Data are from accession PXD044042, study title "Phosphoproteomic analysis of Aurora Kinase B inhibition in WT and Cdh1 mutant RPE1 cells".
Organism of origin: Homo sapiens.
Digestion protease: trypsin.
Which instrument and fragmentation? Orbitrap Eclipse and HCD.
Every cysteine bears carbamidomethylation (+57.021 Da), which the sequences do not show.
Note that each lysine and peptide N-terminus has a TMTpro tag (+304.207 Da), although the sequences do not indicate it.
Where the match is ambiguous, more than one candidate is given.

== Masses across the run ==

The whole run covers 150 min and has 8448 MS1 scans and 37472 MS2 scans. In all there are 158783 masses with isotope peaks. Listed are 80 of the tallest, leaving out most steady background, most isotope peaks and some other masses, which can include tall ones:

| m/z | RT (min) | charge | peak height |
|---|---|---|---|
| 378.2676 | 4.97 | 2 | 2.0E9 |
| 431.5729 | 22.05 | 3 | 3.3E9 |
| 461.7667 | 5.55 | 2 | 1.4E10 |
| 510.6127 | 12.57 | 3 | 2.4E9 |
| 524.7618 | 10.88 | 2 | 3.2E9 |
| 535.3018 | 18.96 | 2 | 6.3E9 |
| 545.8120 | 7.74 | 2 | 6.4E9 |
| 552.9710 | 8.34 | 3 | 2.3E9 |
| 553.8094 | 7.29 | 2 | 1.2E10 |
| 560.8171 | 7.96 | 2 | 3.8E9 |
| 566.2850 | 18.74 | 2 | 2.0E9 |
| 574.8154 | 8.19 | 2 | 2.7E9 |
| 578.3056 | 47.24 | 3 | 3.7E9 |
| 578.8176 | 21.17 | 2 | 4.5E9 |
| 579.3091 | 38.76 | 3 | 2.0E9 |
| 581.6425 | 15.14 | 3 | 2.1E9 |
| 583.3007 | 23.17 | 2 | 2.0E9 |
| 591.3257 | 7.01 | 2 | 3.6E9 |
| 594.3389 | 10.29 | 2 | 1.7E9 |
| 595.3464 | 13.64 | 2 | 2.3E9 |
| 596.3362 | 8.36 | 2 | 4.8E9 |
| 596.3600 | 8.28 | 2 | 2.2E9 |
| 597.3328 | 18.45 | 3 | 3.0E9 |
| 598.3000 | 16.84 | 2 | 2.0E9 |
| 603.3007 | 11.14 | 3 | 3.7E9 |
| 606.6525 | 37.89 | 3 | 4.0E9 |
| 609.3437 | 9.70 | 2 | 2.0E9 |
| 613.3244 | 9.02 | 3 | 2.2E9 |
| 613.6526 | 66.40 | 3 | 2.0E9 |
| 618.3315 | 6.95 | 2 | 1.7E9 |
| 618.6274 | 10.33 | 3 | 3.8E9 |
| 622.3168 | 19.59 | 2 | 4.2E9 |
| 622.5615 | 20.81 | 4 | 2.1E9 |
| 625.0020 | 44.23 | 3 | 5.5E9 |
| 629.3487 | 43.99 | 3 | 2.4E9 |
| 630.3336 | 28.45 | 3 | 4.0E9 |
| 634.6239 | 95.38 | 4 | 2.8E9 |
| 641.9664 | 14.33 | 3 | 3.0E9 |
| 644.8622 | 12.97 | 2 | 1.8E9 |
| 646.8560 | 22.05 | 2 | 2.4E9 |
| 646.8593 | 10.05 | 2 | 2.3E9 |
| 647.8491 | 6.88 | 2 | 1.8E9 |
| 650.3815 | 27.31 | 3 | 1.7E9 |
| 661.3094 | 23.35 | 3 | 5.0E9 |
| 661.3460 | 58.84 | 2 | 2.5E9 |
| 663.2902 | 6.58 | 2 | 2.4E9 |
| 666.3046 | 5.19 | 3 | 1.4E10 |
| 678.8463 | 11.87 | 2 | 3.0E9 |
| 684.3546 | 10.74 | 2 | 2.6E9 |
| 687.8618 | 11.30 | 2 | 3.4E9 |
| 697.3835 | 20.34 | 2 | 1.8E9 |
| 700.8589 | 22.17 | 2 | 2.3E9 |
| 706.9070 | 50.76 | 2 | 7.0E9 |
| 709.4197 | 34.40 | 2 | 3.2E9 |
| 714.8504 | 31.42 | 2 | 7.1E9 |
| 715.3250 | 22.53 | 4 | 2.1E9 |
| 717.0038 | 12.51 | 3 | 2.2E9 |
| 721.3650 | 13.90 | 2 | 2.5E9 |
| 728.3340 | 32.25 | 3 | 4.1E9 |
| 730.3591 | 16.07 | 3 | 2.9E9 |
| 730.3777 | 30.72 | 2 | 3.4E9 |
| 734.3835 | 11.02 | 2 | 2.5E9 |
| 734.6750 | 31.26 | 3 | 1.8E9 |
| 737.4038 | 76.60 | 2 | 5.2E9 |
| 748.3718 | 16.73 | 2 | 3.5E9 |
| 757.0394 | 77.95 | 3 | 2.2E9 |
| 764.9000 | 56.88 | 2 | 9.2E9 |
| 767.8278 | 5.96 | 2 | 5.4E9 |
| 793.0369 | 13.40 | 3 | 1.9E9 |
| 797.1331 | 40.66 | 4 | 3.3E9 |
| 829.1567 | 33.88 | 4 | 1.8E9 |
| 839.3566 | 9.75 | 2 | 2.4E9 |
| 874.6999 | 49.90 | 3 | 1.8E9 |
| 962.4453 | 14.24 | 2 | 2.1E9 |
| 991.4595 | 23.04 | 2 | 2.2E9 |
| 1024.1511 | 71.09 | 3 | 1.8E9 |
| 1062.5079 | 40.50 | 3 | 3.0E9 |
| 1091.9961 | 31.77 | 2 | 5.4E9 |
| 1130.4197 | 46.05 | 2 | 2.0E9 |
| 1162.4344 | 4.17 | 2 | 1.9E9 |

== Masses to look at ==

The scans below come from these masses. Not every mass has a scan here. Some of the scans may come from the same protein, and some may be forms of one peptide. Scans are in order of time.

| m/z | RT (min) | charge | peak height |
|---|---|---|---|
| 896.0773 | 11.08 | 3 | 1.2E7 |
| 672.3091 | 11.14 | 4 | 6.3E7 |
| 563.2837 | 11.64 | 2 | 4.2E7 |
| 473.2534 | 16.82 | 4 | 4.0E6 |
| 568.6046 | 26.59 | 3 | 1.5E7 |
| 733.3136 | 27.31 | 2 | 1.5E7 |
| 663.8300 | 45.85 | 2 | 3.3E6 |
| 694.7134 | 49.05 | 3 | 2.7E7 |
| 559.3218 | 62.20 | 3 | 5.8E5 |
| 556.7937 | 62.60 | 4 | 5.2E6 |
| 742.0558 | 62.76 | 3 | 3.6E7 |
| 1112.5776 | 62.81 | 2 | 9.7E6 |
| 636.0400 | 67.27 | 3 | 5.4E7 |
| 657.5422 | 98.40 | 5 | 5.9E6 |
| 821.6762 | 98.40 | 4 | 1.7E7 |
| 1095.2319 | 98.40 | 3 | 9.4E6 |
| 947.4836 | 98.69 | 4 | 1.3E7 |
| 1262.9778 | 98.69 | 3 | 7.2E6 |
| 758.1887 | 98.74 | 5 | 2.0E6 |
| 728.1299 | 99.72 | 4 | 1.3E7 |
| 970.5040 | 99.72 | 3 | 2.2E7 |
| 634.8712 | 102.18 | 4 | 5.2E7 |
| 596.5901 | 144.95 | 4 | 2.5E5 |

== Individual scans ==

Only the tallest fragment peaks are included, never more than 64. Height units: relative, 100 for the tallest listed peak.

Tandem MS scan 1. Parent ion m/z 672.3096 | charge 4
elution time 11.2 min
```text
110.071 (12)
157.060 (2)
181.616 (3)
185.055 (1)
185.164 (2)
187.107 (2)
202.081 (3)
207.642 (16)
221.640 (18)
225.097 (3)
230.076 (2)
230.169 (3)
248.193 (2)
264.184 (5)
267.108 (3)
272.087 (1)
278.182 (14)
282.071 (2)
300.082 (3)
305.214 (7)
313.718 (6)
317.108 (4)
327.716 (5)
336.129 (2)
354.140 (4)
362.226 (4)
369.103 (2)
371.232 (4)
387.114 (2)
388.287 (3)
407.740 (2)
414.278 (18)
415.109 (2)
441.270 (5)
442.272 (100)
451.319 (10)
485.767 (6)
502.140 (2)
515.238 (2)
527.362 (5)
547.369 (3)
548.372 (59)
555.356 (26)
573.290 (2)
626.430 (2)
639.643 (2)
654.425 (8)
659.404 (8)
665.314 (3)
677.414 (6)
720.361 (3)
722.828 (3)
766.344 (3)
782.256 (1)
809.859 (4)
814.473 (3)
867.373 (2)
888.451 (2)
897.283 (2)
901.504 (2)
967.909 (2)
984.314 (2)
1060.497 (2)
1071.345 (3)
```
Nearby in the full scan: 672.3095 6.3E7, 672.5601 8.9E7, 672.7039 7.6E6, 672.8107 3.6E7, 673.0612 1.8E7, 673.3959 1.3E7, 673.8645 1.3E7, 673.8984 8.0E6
Match: HIVSNDSSDS(ph)DDESHEPK [highly likely, 95%]
Peak identities: b1 = 442.272; y2 = 548.372; b2 = 555.356; a1 = 414.278; b1 2+ = 221.640; b2 2+ = 278.182; immonium H = 110.071; y1 = 451.319; b3 = 654.425; y3-H2O = 659.404; tag ion = 305.214; y3 = 677.414; b6 2+ = 485.767; a2 = 527.362; b3 2+ = 327.716; b4-H2O 2+ = 362.226; b4 2+ = 371.232; int SND = 317.108; int ESH = 354.140; y12-H3PO4 2+ = 809.859; y10-H3PO4 2+ = 722.828; int SH = 225.097; y9-H3PO4 2+ = 665.314; int SN = 202.081; y11-H3PO4 2+ = 766.344; y4 = 814.473; int HE = 267.108; y15-H3PO4 2+ = 967.909; y5 = 901.504; y4 2+ = 407.740; int ESH-H2O = 336.129; y13-H3PO4 2+ = 867.373; y7 2+ = 573.290; int ND = 230.076; a3 = 626.430; int VS = 187.107

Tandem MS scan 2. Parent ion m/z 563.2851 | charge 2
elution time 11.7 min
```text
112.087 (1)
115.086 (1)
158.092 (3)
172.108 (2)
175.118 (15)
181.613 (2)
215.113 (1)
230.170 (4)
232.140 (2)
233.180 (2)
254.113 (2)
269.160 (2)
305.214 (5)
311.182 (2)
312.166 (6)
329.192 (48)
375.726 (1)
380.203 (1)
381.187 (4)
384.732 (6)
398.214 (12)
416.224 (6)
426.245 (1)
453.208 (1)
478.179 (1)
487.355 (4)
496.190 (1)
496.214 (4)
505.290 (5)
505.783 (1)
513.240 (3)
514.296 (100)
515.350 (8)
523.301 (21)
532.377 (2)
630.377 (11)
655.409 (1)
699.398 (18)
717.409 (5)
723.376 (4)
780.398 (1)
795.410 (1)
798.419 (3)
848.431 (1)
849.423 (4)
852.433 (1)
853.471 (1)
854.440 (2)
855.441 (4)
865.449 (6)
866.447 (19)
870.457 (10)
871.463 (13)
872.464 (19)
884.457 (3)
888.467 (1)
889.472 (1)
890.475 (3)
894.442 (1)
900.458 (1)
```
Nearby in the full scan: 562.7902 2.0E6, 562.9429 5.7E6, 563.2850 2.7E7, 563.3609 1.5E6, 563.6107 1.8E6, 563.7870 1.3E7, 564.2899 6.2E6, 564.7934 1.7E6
Match: PLDS(ph)PGR [more likely than not, 80%]
Peak identities: precursor-H3PO4 2+ = 514.296; y3 = 329.192; b4-H3PO4 = 699.398; y1 = 175.118; y4-H3PO4 = 398.214; b3 = 630.377; b2 = 515.350; y3-NH3 = 312.166; tag ion = 305.214; a2 = 487.355; y1-NH3 = 158.092; y5-H3PO4 = 513.240; y3-H2O = 311.182; y2 = 232.140; y2-NH3 = 215.113; b6-H3PO4 = 853.471; immonium R-NH3 = 112.087; y4 = 496.190; y4-H2O = 478.179

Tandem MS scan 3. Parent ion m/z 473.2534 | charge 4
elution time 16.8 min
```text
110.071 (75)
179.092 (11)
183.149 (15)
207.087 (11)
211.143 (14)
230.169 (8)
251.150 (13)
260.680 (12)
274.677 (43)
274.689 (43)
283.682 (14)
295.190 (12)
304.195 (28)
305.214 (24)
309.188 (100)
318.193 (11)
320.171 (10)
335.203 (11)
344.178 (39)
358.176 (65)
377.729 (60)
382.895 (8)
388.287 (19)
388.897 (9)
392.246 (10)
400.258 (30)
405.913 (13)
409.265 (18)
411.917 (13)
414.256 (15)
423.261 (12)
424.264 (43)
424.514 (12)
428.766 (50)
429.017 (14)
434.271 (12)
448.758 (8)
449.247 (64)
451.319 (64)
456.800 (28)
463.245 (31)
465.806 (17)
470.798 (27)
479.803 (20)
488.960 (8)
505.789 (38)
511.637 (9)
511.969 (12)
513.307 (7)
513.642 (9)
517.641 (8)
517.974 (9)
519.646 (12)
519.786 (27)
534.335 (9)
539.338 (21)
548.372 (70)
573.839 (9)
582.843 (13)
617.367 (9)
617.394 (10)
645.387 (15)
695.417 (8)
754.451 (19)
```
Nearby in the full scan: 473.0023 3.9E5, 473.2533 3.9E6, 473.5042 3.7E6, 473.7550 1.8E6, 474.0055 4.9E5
Match: SRS(ph)PIIHS(ph)PK [almost certain, 99%]
Peak identities: b3-H3PO4 2+ = 309.188; immonium H = 110.071; y2 = 548.372; b3 2+ = 358.176; y1 = 451.319; y4-H3PO4 2+ = 377.729; y2 2+ = 274.689; b2 2+ = 274.677; b5 2+ = 463.245; b6-H3PO4 2+ = 470.798; b6 2+ = 519.786; tag ion = 305.214; y4-H3PO4 = 754.451; b5-H3PO4 2+ = 414.256; int PI-CO = 183.149; int PI = 211.143; int IH = 251.150; y5-H3PO4 2+ = 434.271; b1 = 392.246; y3-H3PO4 = 617.394; b3-H3PO4 = 617.367; precursor-H3PO4 4+ = 448.758

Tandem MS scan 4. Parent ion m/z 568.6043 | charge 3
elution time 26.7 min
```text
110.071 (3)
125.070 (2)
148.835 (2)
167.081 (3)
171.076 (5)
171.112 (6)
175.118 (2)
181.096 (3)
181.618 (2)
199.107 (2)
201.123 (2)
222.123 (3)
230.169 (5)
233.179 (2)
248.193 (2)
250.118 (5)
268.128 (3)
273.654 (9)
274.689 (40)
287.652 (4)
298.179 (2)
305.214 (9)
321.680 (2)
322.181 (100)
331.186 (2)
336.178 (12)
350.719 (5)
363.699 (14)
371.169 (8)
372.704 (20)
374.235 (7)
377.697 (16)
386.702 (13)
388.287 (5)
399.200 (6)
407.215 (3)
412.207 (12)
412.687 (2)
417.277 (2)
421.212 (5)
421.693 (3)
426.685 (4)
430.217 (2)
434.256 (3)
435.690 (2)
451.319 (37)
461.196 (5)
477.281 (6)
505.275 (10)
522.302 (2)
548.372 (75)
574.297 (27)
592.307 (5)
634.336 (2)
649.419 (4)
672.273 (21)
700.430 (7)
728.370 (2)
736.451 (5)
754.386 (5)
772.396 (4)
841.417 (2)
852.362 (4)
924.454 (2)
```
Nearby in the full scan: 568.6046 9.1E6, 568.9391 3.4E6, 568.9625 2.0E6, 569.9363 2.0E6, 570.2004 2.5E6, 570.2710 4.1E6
Match: S(ph)MS(ph)PTSTPK [more likely than not, 70%] or S(ph)MSPT(ph)STPK [less likely, 25%]
The doubt is over which residue is modified.
Peak identities for the leading candidate: y2 = 548.372; y2 2+ = 274.689; y1 = 451.319; b3-H3PO4 = 672.273; b2-H3PO4 = 505.275; tag ion = 305.214; y4 = 736.451; y3 = 649.419

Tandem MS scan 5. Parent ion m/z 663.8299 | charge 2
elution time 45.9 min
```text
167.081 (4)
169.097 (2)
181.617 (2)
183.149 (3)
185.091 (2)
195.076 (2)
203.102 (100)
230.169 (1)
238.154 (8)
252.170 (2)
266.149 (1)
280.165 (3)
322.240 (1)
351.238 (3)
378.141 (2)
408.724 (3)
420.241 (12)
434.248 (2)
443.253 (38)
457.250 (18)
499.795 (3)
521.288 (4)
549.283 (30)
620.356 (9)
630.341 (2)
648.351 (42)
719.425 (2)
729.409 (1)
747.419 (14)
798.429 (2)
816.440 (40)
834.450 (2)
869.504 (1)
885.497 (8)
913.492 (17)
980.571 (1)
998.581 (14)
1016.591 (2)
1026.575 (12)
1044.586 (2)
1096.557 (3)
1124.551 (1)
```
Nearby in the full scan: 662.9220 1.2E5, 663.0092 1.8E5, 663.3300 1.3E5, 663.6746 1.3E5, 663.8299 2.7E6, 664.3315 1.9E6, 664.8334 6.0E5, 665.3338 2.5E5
Match: DEVVS(ph)PLPS [almost certain, 99%]
Peak identities: y2 = 203.102; b3 = 648.351; b5-H3PO4 = 816.440; b2 = 549.283; b6-H3PO4 = 913.492; b4 = 747.419; b1 = 420.241; b7-H3PO4 = 1026.575; a3 = 620.356; a2 = 521.288; a7 = 1096.557; a4 = 719.425; b3-H2O = 630.341; int S(ph)PL = 378.141; y2-H2O = 185.091; b7 = 1124.551; b4-H2O = 729.409

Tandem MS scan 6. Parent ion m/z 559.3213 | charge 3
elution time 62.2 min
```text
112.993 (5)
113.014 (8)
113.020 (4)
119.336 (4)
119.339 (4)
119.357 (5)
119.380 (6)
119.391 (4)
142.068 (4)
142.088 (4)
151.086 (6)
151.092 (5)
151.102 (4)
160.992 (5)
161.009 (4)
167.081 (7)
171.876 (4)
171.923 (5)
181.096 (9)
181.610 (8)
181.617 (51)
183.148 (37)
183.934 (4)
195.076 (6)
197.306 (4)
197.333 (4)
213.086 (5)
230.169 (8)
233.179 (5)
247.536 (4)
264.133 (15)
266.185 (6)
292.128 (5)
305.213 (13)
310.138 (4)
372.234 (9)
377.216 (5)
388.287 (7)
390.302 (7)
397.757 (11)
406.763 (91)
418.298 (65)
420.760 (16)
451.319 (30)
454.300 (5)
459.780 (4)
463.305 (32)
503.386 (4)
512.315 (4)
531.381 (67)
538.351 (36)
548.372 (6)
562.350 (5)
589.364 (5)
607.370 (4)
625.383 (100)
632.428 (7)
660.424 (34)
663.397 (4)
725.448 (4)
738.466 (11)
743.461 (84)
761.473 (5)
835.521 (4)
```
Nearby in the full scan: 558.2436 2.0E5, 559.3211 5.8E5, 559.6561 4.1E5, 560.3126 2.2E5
Match: LLET(ph)PISSK [almost certain, 99%]
Peak identities: y3 = 625.383; b4-H3PO4 = 743.461; b2 = 531.381; b1 = 418.298; y2 = 538.351; b3 = 660.424; y1 = 451.319; tag ion = 305.213; y4 = 738.466; a3 = 632.428; a1 = 390.302; y3-H2O = 607.370; y5 = 835.521; a2 = 503.386; y6-H3PO4 2+ = 459.780

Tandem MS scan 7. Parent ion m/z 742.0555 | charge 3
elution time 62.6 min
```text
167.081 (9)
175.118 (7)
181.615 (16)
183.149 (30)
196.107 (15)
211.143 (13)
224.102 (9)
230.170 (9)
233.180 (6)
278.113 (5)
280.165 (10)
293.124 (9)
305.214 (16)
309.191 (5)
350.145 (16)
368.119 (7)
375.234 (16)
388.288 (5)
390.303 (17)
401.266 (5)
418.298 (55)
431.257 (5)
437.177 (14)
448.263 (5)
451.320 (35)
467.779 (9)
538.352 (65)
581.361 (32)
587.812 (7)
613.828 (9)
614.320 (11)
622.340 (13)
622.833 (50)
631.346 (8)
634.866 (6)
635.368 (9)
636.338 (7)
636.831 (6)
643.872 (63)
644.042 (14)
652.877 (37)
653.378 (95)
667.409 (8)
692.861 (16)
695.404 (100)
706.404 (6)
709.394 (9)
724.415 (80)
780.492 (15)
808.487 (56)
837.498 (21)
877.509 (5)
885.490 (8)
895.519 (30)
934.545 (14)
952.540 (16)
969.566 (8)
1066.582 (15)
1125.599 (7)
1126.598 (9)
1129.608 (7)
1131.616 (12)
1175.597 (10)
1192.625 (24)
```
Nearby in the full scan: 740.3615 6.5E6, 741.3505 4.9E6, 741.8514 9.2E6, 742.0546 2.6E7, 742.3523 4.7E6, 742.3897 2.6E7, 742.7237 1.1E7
Match: IYNISGNGS(ph)PLADSK [almost certain, 99%]
Peak identities: b3 = 695.404; y3 = 653.378; y4 = 724.415; y2 = 538.352; b4 = 808.487; b1 = 418.298; y1 = 451.320; b2 = 581.361; b5 = 895.519; int PL-CO = 183.149; b9-H3PO4 = 1192.625; y5 = 837.498; a1 = 390.303; tag ion = 305.214; b6 = 952.540; b7 = 1066.582; a4 = 780.492; y6 = 934.545; int PL = 211.143; y3-H2O = 635.368; y6 2+ = 467.779; precursor-H3PO4 3+ = 709.394; a3 = 667.409; y4-H2O = 706.404; b5-H2O = 877.509; int YN = 278.113

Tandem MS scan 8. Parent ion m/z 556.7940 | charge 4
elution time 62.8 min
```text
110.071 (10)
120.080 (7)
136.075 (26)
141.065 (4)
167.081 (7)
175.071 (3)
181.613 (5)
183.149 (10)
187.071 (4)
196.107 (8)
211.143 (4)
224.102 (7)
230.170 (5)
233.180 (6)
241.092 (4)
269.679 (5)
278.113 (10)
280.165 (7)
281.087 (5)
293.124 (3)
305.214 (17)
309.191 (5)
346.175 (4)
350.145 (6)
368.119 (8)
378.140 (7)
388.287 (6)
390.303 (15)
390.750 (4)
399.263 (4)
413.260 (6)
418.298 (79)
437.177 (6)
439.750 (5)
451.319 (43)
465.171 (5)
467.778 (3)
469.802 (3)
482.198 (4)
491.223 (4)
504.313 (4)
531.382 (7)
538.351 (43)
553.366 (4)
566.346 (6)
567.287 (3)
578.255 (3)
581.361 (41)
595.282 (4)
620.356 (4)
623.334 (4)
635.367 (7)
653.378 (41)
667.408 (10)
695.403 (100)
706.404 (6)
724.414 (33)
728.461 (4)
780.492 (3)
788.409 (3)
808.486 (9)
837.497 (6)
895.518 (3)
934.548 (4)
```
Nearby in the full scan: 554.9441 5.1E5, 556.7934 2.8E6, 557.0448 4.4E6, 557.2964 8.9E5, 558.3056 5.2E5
The same neutral mass as scan 7, at another charge and at about the same time. Recurring here: scan 7's b5, y1, y2, y3, y4, y5, y6 and y6 2+.
Match: IYNISGNGS(ph)PLADSK [highly likely, 90%] or IYNIS(ph)GNGSPLADSK [less likely, 10%]
The doubt is over which residue is modified.
Peak identities for the leading candidate: b3 = 695.403; b1 = 418.298; y1 = 451.319; y2 = 538.351; y3 = 653.378; b2 = 581.361; y4 = 724.414; immonium Y = 136.075; tag ion = 305.214; a1 = 390.303; a3 = 667.408; int YN = 278.113; int PL-CO = 183.149; b4 = 808.486; y3-H2O = 635.367; int S(ph)PL = 378.140; y5 = 837.497; y4-H2O = 706.404; y2 2+ = 269.679; int PL = 211.143; y6 = 934.548; int AD = 187.071; a2 = 553.366; y6 2+ = 467.778; b5 = 895.518; a4 = 780.492

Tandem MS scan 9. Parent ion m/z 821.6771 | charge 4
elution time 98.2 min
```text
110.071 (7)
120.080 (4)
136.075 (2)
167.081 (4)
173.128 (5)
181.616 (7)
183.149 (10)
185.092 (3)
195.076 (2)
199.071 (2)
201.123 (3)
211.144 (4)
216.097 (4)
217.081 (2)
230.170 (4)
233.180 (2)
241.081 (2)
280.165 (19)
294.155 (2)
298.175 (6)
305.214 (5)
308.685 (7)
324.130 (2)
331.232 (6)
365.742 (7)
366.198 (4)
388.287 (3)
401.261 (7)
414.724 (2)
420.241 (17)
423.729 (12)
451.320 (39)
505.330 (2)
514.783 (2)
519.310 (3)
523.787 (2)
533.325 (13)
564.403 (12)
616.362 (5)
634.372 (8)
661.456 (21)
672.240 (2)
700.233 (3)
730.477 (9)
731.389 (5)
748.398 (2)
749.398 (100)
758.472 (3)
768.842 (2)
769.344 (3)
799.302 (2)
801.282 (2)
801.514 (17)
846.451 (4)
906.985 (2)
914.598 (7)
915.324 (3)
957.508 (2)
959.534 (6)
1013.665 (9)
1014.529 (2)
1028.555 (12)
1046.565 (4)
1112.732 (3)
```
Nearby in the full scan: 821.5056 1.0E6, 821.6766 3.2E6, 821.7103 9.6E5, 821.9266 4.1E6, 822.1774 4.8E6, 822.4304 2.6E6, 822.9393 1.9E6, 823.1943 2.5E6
Match: DITDPLSLNTCTDEGHVVLAS(ph)PLK [almost certain, 99%]
Peak identities: b4 = 749.398; y1 = 451.320; y3 = 661.456; int PLS-H2O = 280.165; b1 = 420.241; y5-H3PO4 = 801.514; b2 = 533.325; y2 = 564.403; b7-H2O = 1028.555; int PL-CO = 183.149; y4-H3PO4 = 730.477; y7-H3PO4 = 1013.665; b3 = 634.372; immonium H = 110.071; y5-H3PO4 2+ = 401.261; y6-H3PO4 = 914.598; y4-H3PO4 2+ = 365.742; y3 2+ = 331.232; b6 = 959.534; int PLS = 298.175; tag ion = 305.214; b3-H2O = 616.362; b4-H2O = 731.389; int LS-CO = 173.128; b5 = 846.451; int PL = 211.144; int NT = 216.097; b7 = 1046.565; int LS = 201.123; y8-H3PO4 = 1112.732; int TD-H2O = 199.071; int TD = 217.081; int GHV = 294.155; int EGH = 324.130; a2 = 505.330

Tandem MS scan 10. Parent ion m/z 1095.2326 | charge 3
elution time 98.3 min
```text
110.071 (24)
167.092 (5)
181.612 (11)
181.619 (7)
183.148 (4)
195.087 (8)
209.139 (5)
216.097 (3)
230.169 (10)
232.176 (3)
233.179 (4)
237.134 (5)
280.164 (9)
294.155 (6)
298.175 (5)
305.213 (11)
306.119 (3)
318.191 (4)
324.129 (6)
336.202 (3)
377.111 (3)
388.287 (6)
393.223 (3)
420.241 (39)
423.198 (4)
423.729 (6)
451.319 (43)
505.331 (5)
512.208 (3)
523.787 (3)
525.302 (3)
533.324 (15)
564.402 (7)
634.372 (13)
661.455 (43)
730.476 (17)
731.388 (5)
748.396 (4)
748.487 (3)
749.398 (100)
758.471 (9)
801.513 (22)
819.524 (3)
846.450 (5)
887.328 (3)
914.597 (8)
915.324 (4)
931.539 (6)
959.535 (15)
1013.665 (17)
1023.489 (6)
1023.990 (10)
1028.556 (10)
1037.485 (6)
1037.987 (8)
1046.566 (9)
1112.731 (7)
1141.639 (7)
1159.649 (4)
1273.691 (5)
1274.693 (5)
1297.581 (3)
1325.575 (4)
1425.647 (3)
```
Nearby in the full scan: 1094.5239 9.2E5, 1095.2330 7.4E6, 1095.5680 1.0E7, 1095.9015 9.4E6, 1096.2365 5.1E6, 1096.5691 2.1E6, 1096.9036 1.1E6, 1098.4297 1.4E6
Same neutral mass as scan 9, in a different charge state and at about the same time. Recurring here: that scan's b3, b4, b5, b6, b7, y1, y2 and y3.
Match: DITDPLSLNTCTDEGHVVLAS(ph)PLK [almost certain, 99%]
Peak identities: b4 = 749.398; y1 = 451.319; y3 = 661.455; b1 = 420.241; immonium H = 110.071; y5-H3PO4 = 801.513; y7-H3PO4 = 1013.665; y4-H3PO4 = 730.476; b6 = 959.535; b2 = 533.324; b3 = 634.372; tag ion = 305.213; b7-H2O = 1028.556; int PLS-H2O = 280.164; b7 = 1046.566; y6-H3PO4 = 914.597; b16 2+ 13C = 1037.987; int GH = 195.087; y2 = 564.402; y8-H3PO4 = 1112.731; b8-H2O = 1141.639; int EGH = 324.129; int GHV = 294.155; a6 = 931.539; b16 2+ = 1037.485; int HV = 237.134; int GH-CO = 167.092; a2 = 505.331; int HV-CO = 209.139; b9 13C = 1274.693; b4-H2O = 731.388; int PLS = 298.175; b5 = 846.450; b9 = 1273.691; b8 = 1159.649; int EGHV = 423.198; int HVV = 336.202; int EGH-H2O = 306.119; int NT = 216.097; int GHVV = 393.223; int PLSLN = 525.302; int CTD = 377.111

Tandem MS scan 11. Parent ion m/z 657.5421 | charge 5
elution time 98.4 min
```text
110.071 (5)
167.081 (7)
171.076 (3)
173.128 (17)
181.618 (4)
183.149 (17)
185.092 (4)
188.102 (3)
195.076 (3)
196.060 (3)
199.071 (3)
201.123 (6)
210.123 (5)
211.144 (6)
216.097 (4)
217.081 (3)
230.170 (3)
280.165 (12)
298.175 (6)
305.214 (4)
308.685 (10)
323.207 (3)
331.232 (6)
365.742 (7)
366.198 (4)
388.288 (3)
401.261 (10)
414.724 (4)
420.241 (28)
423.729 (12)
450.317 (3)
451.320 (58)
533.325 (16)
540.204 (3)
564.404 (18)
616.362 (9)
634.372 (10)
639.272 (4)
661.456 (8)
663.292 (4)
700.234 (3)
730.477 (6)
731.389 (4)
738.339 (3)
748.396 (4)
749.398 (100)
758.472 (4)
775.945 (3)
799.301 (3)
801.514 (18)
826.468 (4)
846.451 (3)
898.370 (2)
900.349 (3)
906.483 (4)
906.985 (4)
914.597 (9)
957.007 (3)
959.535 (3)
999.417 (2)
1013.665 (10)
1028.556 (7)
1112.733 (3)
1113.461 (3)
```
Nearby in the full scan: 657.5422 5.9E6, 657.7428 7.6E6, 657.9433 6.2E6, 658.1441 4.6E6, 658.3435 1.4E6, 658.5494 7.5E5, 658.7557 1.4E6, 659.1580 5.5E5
The same neutral mass as scan 10, at another charge and at about the same time. The peaks in common include that scan's b2, b3, b4, b5, b6, y1, y2 and y3.
Match: DITDPLSLNTCTDEGHVVLAS(ph)PLK [almost certain, 99%]
Peak identities: b4 = 749.398; y1 = 451.320; b1 = 420.241; y5-H3PO4 = 801.514; y2 = 564.404; int LS-CO = 173.128; int PL-CO = 183.149; b2 = 533.325; int PLS-H2O = 280.165; b3 = 634.372; y7-H3PO4 = 1013.665; y5-H3PO4 2+ = 401.261; y6-H3PO4 = 914.597; b3-H2O = 616.362; y3 = 661.456; y4-H3PO4 2+ = 365.742; b7-H2O = 1028.556; int LS = 201.123; y4-H3PO4 = 730.477; int PL = 211.144; int PLS = 298.175; y3 2+ = 331.232; immonium H = 110.071; b4-H2O = 731.389; y14-H3PO4 2+ 13C = 906.985; tag ion = 305.214; y13-H3PO4 2+ = 826.468; int NT = 216.097; y14-H3PO4 2+ = 906.483; b5 = 846.451; y8-H3PO4 = 1112.733; y15-H3PO4 2+ = 957.007; int NT-CO = 188.102; b6 = 959.535; int TD-H2O = 199.071; y12-H3PO4 2+ = 775.945; int TD = 217.081

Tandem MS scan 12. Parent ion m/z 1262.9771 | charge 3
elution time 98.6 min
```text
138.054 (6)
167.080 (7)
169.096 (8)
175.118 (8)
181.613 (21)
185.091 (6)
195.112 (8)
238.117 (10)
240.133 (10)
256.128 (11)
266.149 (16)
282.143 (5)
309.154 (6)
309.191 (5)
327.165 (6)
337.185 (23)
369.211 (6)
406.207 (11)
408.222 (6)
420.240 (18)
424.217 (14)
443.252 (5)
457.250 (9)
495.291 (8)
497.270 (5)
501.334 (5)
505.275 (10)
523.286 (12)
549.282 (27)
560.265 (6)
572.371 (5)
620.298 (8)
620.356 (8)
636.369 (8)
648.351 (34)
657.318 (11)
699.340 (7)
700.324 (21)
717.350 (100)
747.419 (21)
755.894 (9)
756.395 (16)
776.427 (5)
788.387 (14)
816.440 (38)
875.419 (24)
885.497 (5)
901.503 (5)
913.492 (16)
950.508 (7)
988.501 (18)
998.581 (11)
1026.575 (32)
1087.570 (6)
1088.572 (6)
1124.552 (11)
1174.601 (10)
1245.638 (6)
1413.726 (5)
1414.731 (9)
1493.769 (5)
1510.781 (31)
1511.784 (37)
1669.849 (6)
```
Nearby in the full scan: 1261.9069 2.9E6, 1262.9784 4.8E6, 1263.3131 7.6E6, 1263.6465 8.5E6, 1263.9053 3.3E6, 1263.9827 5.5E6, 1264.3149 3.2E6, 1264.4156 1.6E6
Relative to scan 5, this peptide measures about 2460.26 Da heavier. Shared peaks include that scan's b1, b2, b3, b4 and b7.
Match: DEVVS(ph)PLPSALQGPSGSLSAPPAASVISAPPSSSSR [almost certain, 99%]
Peak identities: y7 = 717.350; b5-H3PO4 = 816.440; y16 13C = 1511.784; b3 = 648.351; b7-H3PO4 = 1026.575; y16 = 1510.781; b2 = 549.282; y9 = 875.419; int APPA = 337.185; b4 = 747.419; y7-NH3 = 700.324; y10 = 988.501; b1 = 420.240; int APP = 266.149; y16 2+ 13C = 756.395; b6-H3PO4 = 913.492; y8 = 788.387; int PPAAS = 424.217; int PPAASV = 523.286; int PSA = 256.128; b7 = 1124.552; y12 = 1174.601; int PSA-H2O = 238.117; int PAA = 240.133; y16 2+ = 755.894; y15 13C = 1414.731; y6 = 620.298; a3 = 620.356; y1 = 175.118; int AP = 169.096; int PP = 195.112; int PS-H2O = 167.080; y7-H2O = 699.340; int PAAS = 327.165; y11 13C = 1088.572; y13 = 1245.638; int PS = 185.091; y11 = 1087.570; int LPSA = 369.211; int PSALQ = 497.270; y15 = 1413.726; int PPS = 282.143

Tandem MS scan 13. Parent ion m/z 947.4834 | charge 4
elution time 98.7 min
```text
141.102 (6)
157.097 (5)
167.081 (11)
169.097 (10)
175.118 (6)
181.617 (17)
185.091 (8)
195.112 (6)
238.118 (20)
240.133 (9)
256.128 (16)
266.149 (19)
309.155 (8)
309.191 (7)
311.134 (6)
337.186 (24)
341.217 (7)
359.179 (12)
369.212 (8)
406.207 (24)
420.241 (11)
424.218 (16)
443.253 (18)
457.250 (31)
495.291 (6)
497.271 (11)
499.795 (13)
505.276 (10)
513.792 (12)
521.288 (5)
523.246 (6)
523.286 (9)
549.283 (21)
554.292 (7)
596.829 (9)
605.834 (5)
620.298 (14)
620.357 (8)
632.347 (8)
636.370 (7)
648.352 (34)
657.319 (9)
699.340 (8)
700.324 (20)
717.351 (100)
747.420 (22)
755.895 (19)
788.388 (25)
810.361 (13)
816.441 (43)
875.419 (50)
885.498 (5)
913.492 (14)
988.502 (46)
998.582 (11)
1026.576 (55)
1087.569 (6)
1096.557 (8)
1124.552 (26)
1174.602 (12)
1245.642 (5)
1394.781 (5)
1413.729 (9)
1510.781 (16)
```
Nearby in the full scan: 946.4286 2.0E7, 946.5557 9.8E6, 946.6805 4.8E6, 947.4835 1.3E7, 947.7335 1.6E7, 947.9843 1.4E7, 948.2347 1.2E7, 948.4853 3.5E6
Same neutral mass as scan 12, in a different charge state and at about the same time. Shared peaks include that scan's y9, y10, y11, y12, y13, y15, y16 and y16 2+.
Match: DEVVS(ph)PLPSALQGPSGSLSAPPAASVISAPPSSSSR [almost certain, 99%]
Peak identities: y7 = 717.351; b7-H3PO4 = 1026.576; y9 = 875.419; y10 = 988.502; b5-H3PO4 = 816.441; b3 = 648.352; b7 = 1124.552; y8 = 788.388; int APPA = 337.186; b4 = 747.420; b2 = 549.283; y7-NH3 = 700.324; int PSA-H2O = 238.118; int APP = 266.149; y16 2+ = 755.895; y16 = 1510.781; int PPAAS = 424.218; int PSA = 256.128; b6-H3PO4 = 913.492; y6 = 620.298; y7 2+ = 359.179; y12 = 1174.602; b1 = 420.241; int PS-H2O = 167.081; int PSALQ = 497.271; int AP = 169.097; y15 = 1413.729; int PPAASV = 523.286; int PAA = 240.133; y7-H2O = 699.340; a7 = 1096.557; int LPSA = 369.212; int PS = 185.091; a3 = 620.357; int PSALQG = 554.292; y1 = 175.118; int AP-CO = 141.102; int PP = 195.112; y5 = 523.246; y11 = 1087.569; int PS-CO = 157.097; a2 = 521.288; b11-H3PO4 = 1394.781; y13 = 1245.642

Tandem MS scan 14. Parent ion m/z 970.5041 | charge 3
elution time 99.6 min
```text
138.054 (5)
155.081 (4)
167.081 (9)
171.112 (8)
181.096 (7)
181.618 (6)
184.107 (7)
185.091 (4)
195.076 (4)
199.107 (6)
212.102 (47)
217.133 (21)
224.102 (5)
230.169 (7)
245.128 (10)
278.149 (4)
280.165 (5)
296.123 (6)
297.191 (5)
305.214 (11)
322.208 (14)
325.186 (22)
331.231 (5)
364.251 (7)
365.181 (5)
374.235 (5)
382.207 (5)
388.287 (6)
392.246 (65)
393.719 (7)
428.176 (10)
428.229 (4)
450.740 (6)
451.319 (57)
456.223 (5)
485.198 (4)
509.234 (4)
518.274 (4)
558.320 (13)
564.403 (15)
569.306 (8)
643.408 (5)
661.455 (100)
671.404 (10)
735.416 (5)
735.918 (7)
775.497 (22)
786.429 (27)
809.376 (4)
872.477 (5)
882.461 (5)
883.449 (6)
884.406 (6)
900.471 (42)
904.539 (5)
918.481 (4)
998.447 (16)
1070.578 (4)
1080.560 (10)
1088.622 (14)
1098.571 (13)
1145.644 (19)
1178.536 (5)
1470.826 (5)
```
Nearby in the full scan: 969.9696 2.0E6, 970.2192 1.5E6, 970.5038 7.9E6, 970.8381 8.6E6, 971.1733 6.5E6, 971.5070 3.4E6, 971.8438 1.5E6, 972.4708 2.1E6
Match: SPS(ph)LDNPTPFPNLGPSENPLK [highly likely, 95%]
Peak identities: y3 = 661.455; b1 = 392.246; y1 = 451.319; int NP = 212.102; b6-H3PO4 = 900.471; b5-H3PO4 = 786.429; y4 = 775.497; int PNL = 325.186; int PF-CO = 217.133; y8 = 1145.644; b6 = 998.447; y2 = 564.403; y7 = 1088.622; b8-H3PO4 = 1098.571; b3-H3PO4 = 558.320; tag ion = 305.214; int PF = 245.128; int DNPT = 428.176; b4-H3PO4 = 671.404; int PS-H2O = 167.081; int PFPNL = 569.306; int LG = 171.112; int NP-CO = 184.107; int PT-H2O = 181.096; y11 2+ 13C = 735.918; a1 = 364.251; b5 = 884.406; int PT = 199.107; int PFPN = 456.223; y3 2+ = 331.231; int PNLG = 382.207; y5 = 904.539; y11 2+ = 735.416; b8-H2O = 1178.536; int PS = 185.091; int GP = 155.081

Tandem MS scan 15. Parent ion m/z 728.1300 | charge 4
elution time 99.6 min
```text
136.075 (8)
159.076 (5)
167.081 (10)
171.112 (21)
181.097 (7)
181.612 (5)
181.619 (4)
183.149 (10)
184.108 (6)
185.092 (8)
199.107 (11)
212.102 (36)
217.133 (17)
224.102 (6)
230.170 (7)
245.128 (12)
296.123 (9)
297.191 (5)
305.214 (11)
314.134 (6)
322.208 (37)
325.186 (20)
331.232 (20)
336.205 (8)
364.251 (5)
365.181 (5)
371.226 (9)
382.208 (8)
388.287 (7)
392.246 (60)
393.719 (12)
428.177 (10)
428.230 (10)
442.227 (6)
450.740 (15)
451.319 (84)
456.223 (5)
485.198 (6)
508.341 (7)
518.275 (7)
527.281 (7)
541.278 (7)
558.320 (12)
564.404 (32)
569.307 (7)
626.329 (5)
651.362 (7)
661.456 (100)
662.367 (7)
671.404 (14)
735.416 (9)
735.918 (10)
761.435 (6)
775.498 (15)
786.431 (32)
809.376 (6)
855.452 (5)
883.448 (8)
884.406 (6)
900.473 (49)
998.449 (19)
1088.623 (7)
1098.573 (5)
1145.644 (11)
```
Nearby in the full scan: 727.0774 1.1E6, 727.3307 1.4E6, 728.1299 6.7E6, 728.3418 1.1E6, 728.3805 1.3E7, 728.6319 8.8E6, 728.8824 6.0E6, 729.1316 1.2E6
The same neutral mass as scan 14, at another charge and at about the same time. Shared peaks include scan 14's y1, y2, y3, y3 2+, y4, y7, y8 and y11 2+.
Match: SPS(ph)LDNPTPFPNLGPSENPLK [highly likely, 95%]
Peak identities: y3 = 661.456; y1 = 451.319; b1 = 392.246; b6-H3PO4 = 900.473; int NP = 212.102; y2 = 564.404; b5-H3PO4 = 786.431; int LG = 171.112; int PNL = 325.186; y3 2+ = 331.232; b6 = 998.449; int PF-CO = 217.133; y4 = 775.498; b4-H3PO4 = 671.404; b3-H3PO4 = 558.320; int PF = 245.128; y8 = 1145.644; tag ion = 305.214; int PT = 199.107; y11 2+ 13C = 735.918; int PS-H2O = 167.081; int DNPT = 428.177; y11 2+ = 735.416; int PSE-H2O = 296.123; int PNLG = 382.208; int PS = 185.092; int PFPNL = 569.307; y7 = 1088.623; int PT-H2O = 181.097; b5 = 884.406; int NP-CO = 184.108; int PSE = 314.134; int PFPN = 456.223; b8-H3PO4 = 1098.573; a1 = 364.251; int PFPNLG = 626.329

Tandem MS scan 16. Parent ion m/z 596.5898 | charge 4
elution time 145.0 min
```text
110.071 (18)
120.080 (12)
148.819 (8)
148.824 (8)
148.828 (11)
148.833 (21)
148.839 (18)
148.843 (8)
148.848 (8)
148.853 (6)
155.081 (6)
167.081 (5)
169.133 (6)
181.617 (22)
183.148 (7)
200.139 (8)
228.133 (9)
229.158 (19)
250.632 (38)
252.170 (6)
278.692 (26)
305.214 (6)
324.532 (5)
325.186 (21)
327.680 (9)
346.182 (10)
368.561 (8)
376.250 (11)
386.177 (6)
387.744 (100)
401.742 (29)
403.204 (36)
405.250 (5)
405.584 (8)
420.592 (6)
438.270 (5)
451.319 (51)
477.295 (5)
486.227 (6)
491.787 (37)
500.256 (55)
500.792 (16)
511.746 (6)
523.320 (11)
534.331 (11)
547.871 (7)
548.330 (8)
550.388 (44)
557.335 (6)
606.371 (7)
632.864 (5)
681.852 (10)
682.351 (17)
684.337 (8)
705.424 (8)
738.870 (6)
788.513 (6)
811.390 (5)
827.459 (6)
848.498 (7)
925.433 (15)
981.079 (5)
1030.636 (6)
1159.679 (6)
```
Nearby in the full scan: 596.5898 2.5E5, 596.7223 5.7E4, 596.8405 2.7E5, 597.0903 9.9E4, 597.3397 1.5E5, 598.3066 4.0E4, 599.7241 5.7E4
Match: T(ph)PVENPLNIMLNIVK [highly likely, 90%]
Peak identities: y1 = 451.319; y2 = 550.388; b3 = 682.351; b5 = 925.433; b5-H3PO4 = 827.459; b1 = 486.227; tag ion = 305.214; b4 = 811.390

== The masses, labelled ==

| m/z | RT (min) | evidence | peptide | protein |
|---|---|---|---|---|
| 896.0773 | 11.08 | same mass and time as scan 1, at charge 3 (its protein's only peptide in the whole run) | HIVSNDSSDS(ph)DDESHEPK | PLA2G4A (rests on one peptide) |
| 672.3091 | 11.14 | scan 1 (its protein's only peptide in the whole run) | HIVSNDSSDS(ph)DDESHEPK | PLA2G4A (rests on one peptide) |
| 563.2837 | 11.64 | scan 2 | PLDS(ph)PGR (uncertain) | TRIP11, if the peptide is right |
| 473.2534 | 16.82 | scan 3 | SRS(ph)PIIHS(ph)PK | PCF11 |
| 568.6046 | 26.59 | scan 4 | S(ph)MS(ph)PTSTPK (site uncertain) | PCF11 |
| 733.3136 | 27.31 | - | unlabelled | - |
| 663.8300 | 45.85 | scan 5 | DEVVS(ph)PLPS | MEPCE |
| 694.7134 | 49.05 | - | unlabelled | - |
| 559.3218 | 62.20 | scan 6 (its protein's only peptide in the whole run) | LLET(ph)PISSK | CEP152 (rests on one peptide) |
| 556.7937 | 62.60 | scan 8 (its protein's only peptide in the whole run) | IYNISGNGS(ph)PLADSK (site uncertain) | CDCA8 (rests on one peptide) |
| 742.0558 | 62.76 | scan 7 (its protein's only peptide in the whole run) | IYNISGNGS(ph)PLADSK | CDCA8 (rests on one peptide) |
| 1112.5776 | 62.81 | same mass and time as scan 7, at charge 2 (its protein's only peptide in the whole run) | IYNISGNGS(ph)PLADSK | CDCA8 (rests on one peptide) |
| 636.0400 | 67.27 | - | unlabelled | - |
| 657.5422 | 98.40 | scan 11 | DITDPLSLNTCTDEGHVVLAS(ph)PLK | MEPCE |
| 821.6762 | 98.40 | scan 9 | DITDPLSLNTCTDEGHVVLAS(ph)PLK | MEPCE |
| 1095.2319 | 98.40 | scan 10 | DITDPLSLNTCTDEGHVVLAS(ph)PLK | MEPCE |
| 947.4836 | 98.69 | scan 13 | DEVVS(ph)PLPSALQGPSGSLSAPPAASVISAPPSSSSR | MEPCE |
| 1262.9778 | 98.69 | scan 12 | DEVVS(ph)PLPSALQGPSGSLSAPPAASVISAPPSSSSR | MEPCE |
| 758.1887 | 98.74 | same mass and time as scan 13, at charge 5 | DEVVS(ph)PLPSALQGPSGSLSAPPAASVISAPPSSSSR | MEPCE |
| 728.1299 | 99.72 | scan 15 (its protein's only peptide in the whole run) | SPS(ph)LDNPTPFPNLGPSENPLK | IRF3 (rests on one peptide) |
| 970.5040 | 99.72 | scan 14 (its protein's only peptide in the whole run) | SPS(ph)LDNPTPFPNLGPSENPLK | IRF3 (rests on one peptide) |
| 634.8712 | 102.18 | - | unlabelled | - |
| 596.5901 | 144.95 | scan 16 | T(ph)PVENPLNIMLNIVK | PCF11 |

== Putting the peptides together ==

- Scans 3, 4 and 16: 3 peptides of Pre-mRNA cleavage complex 2 protein Pcf11 (PCF11, O94913). These scans cover residues 487-496, 509-517 and 1497-1511 of its 1555 residues.
- Scans 5, 9, 10, 11, 12 and 13: 3 peptides of 7SK snRNA methylphosphate capping enzyme (MEPCE, Q7L2J0). These scans cover residues 234-257 and 326-361 of its 689 residues.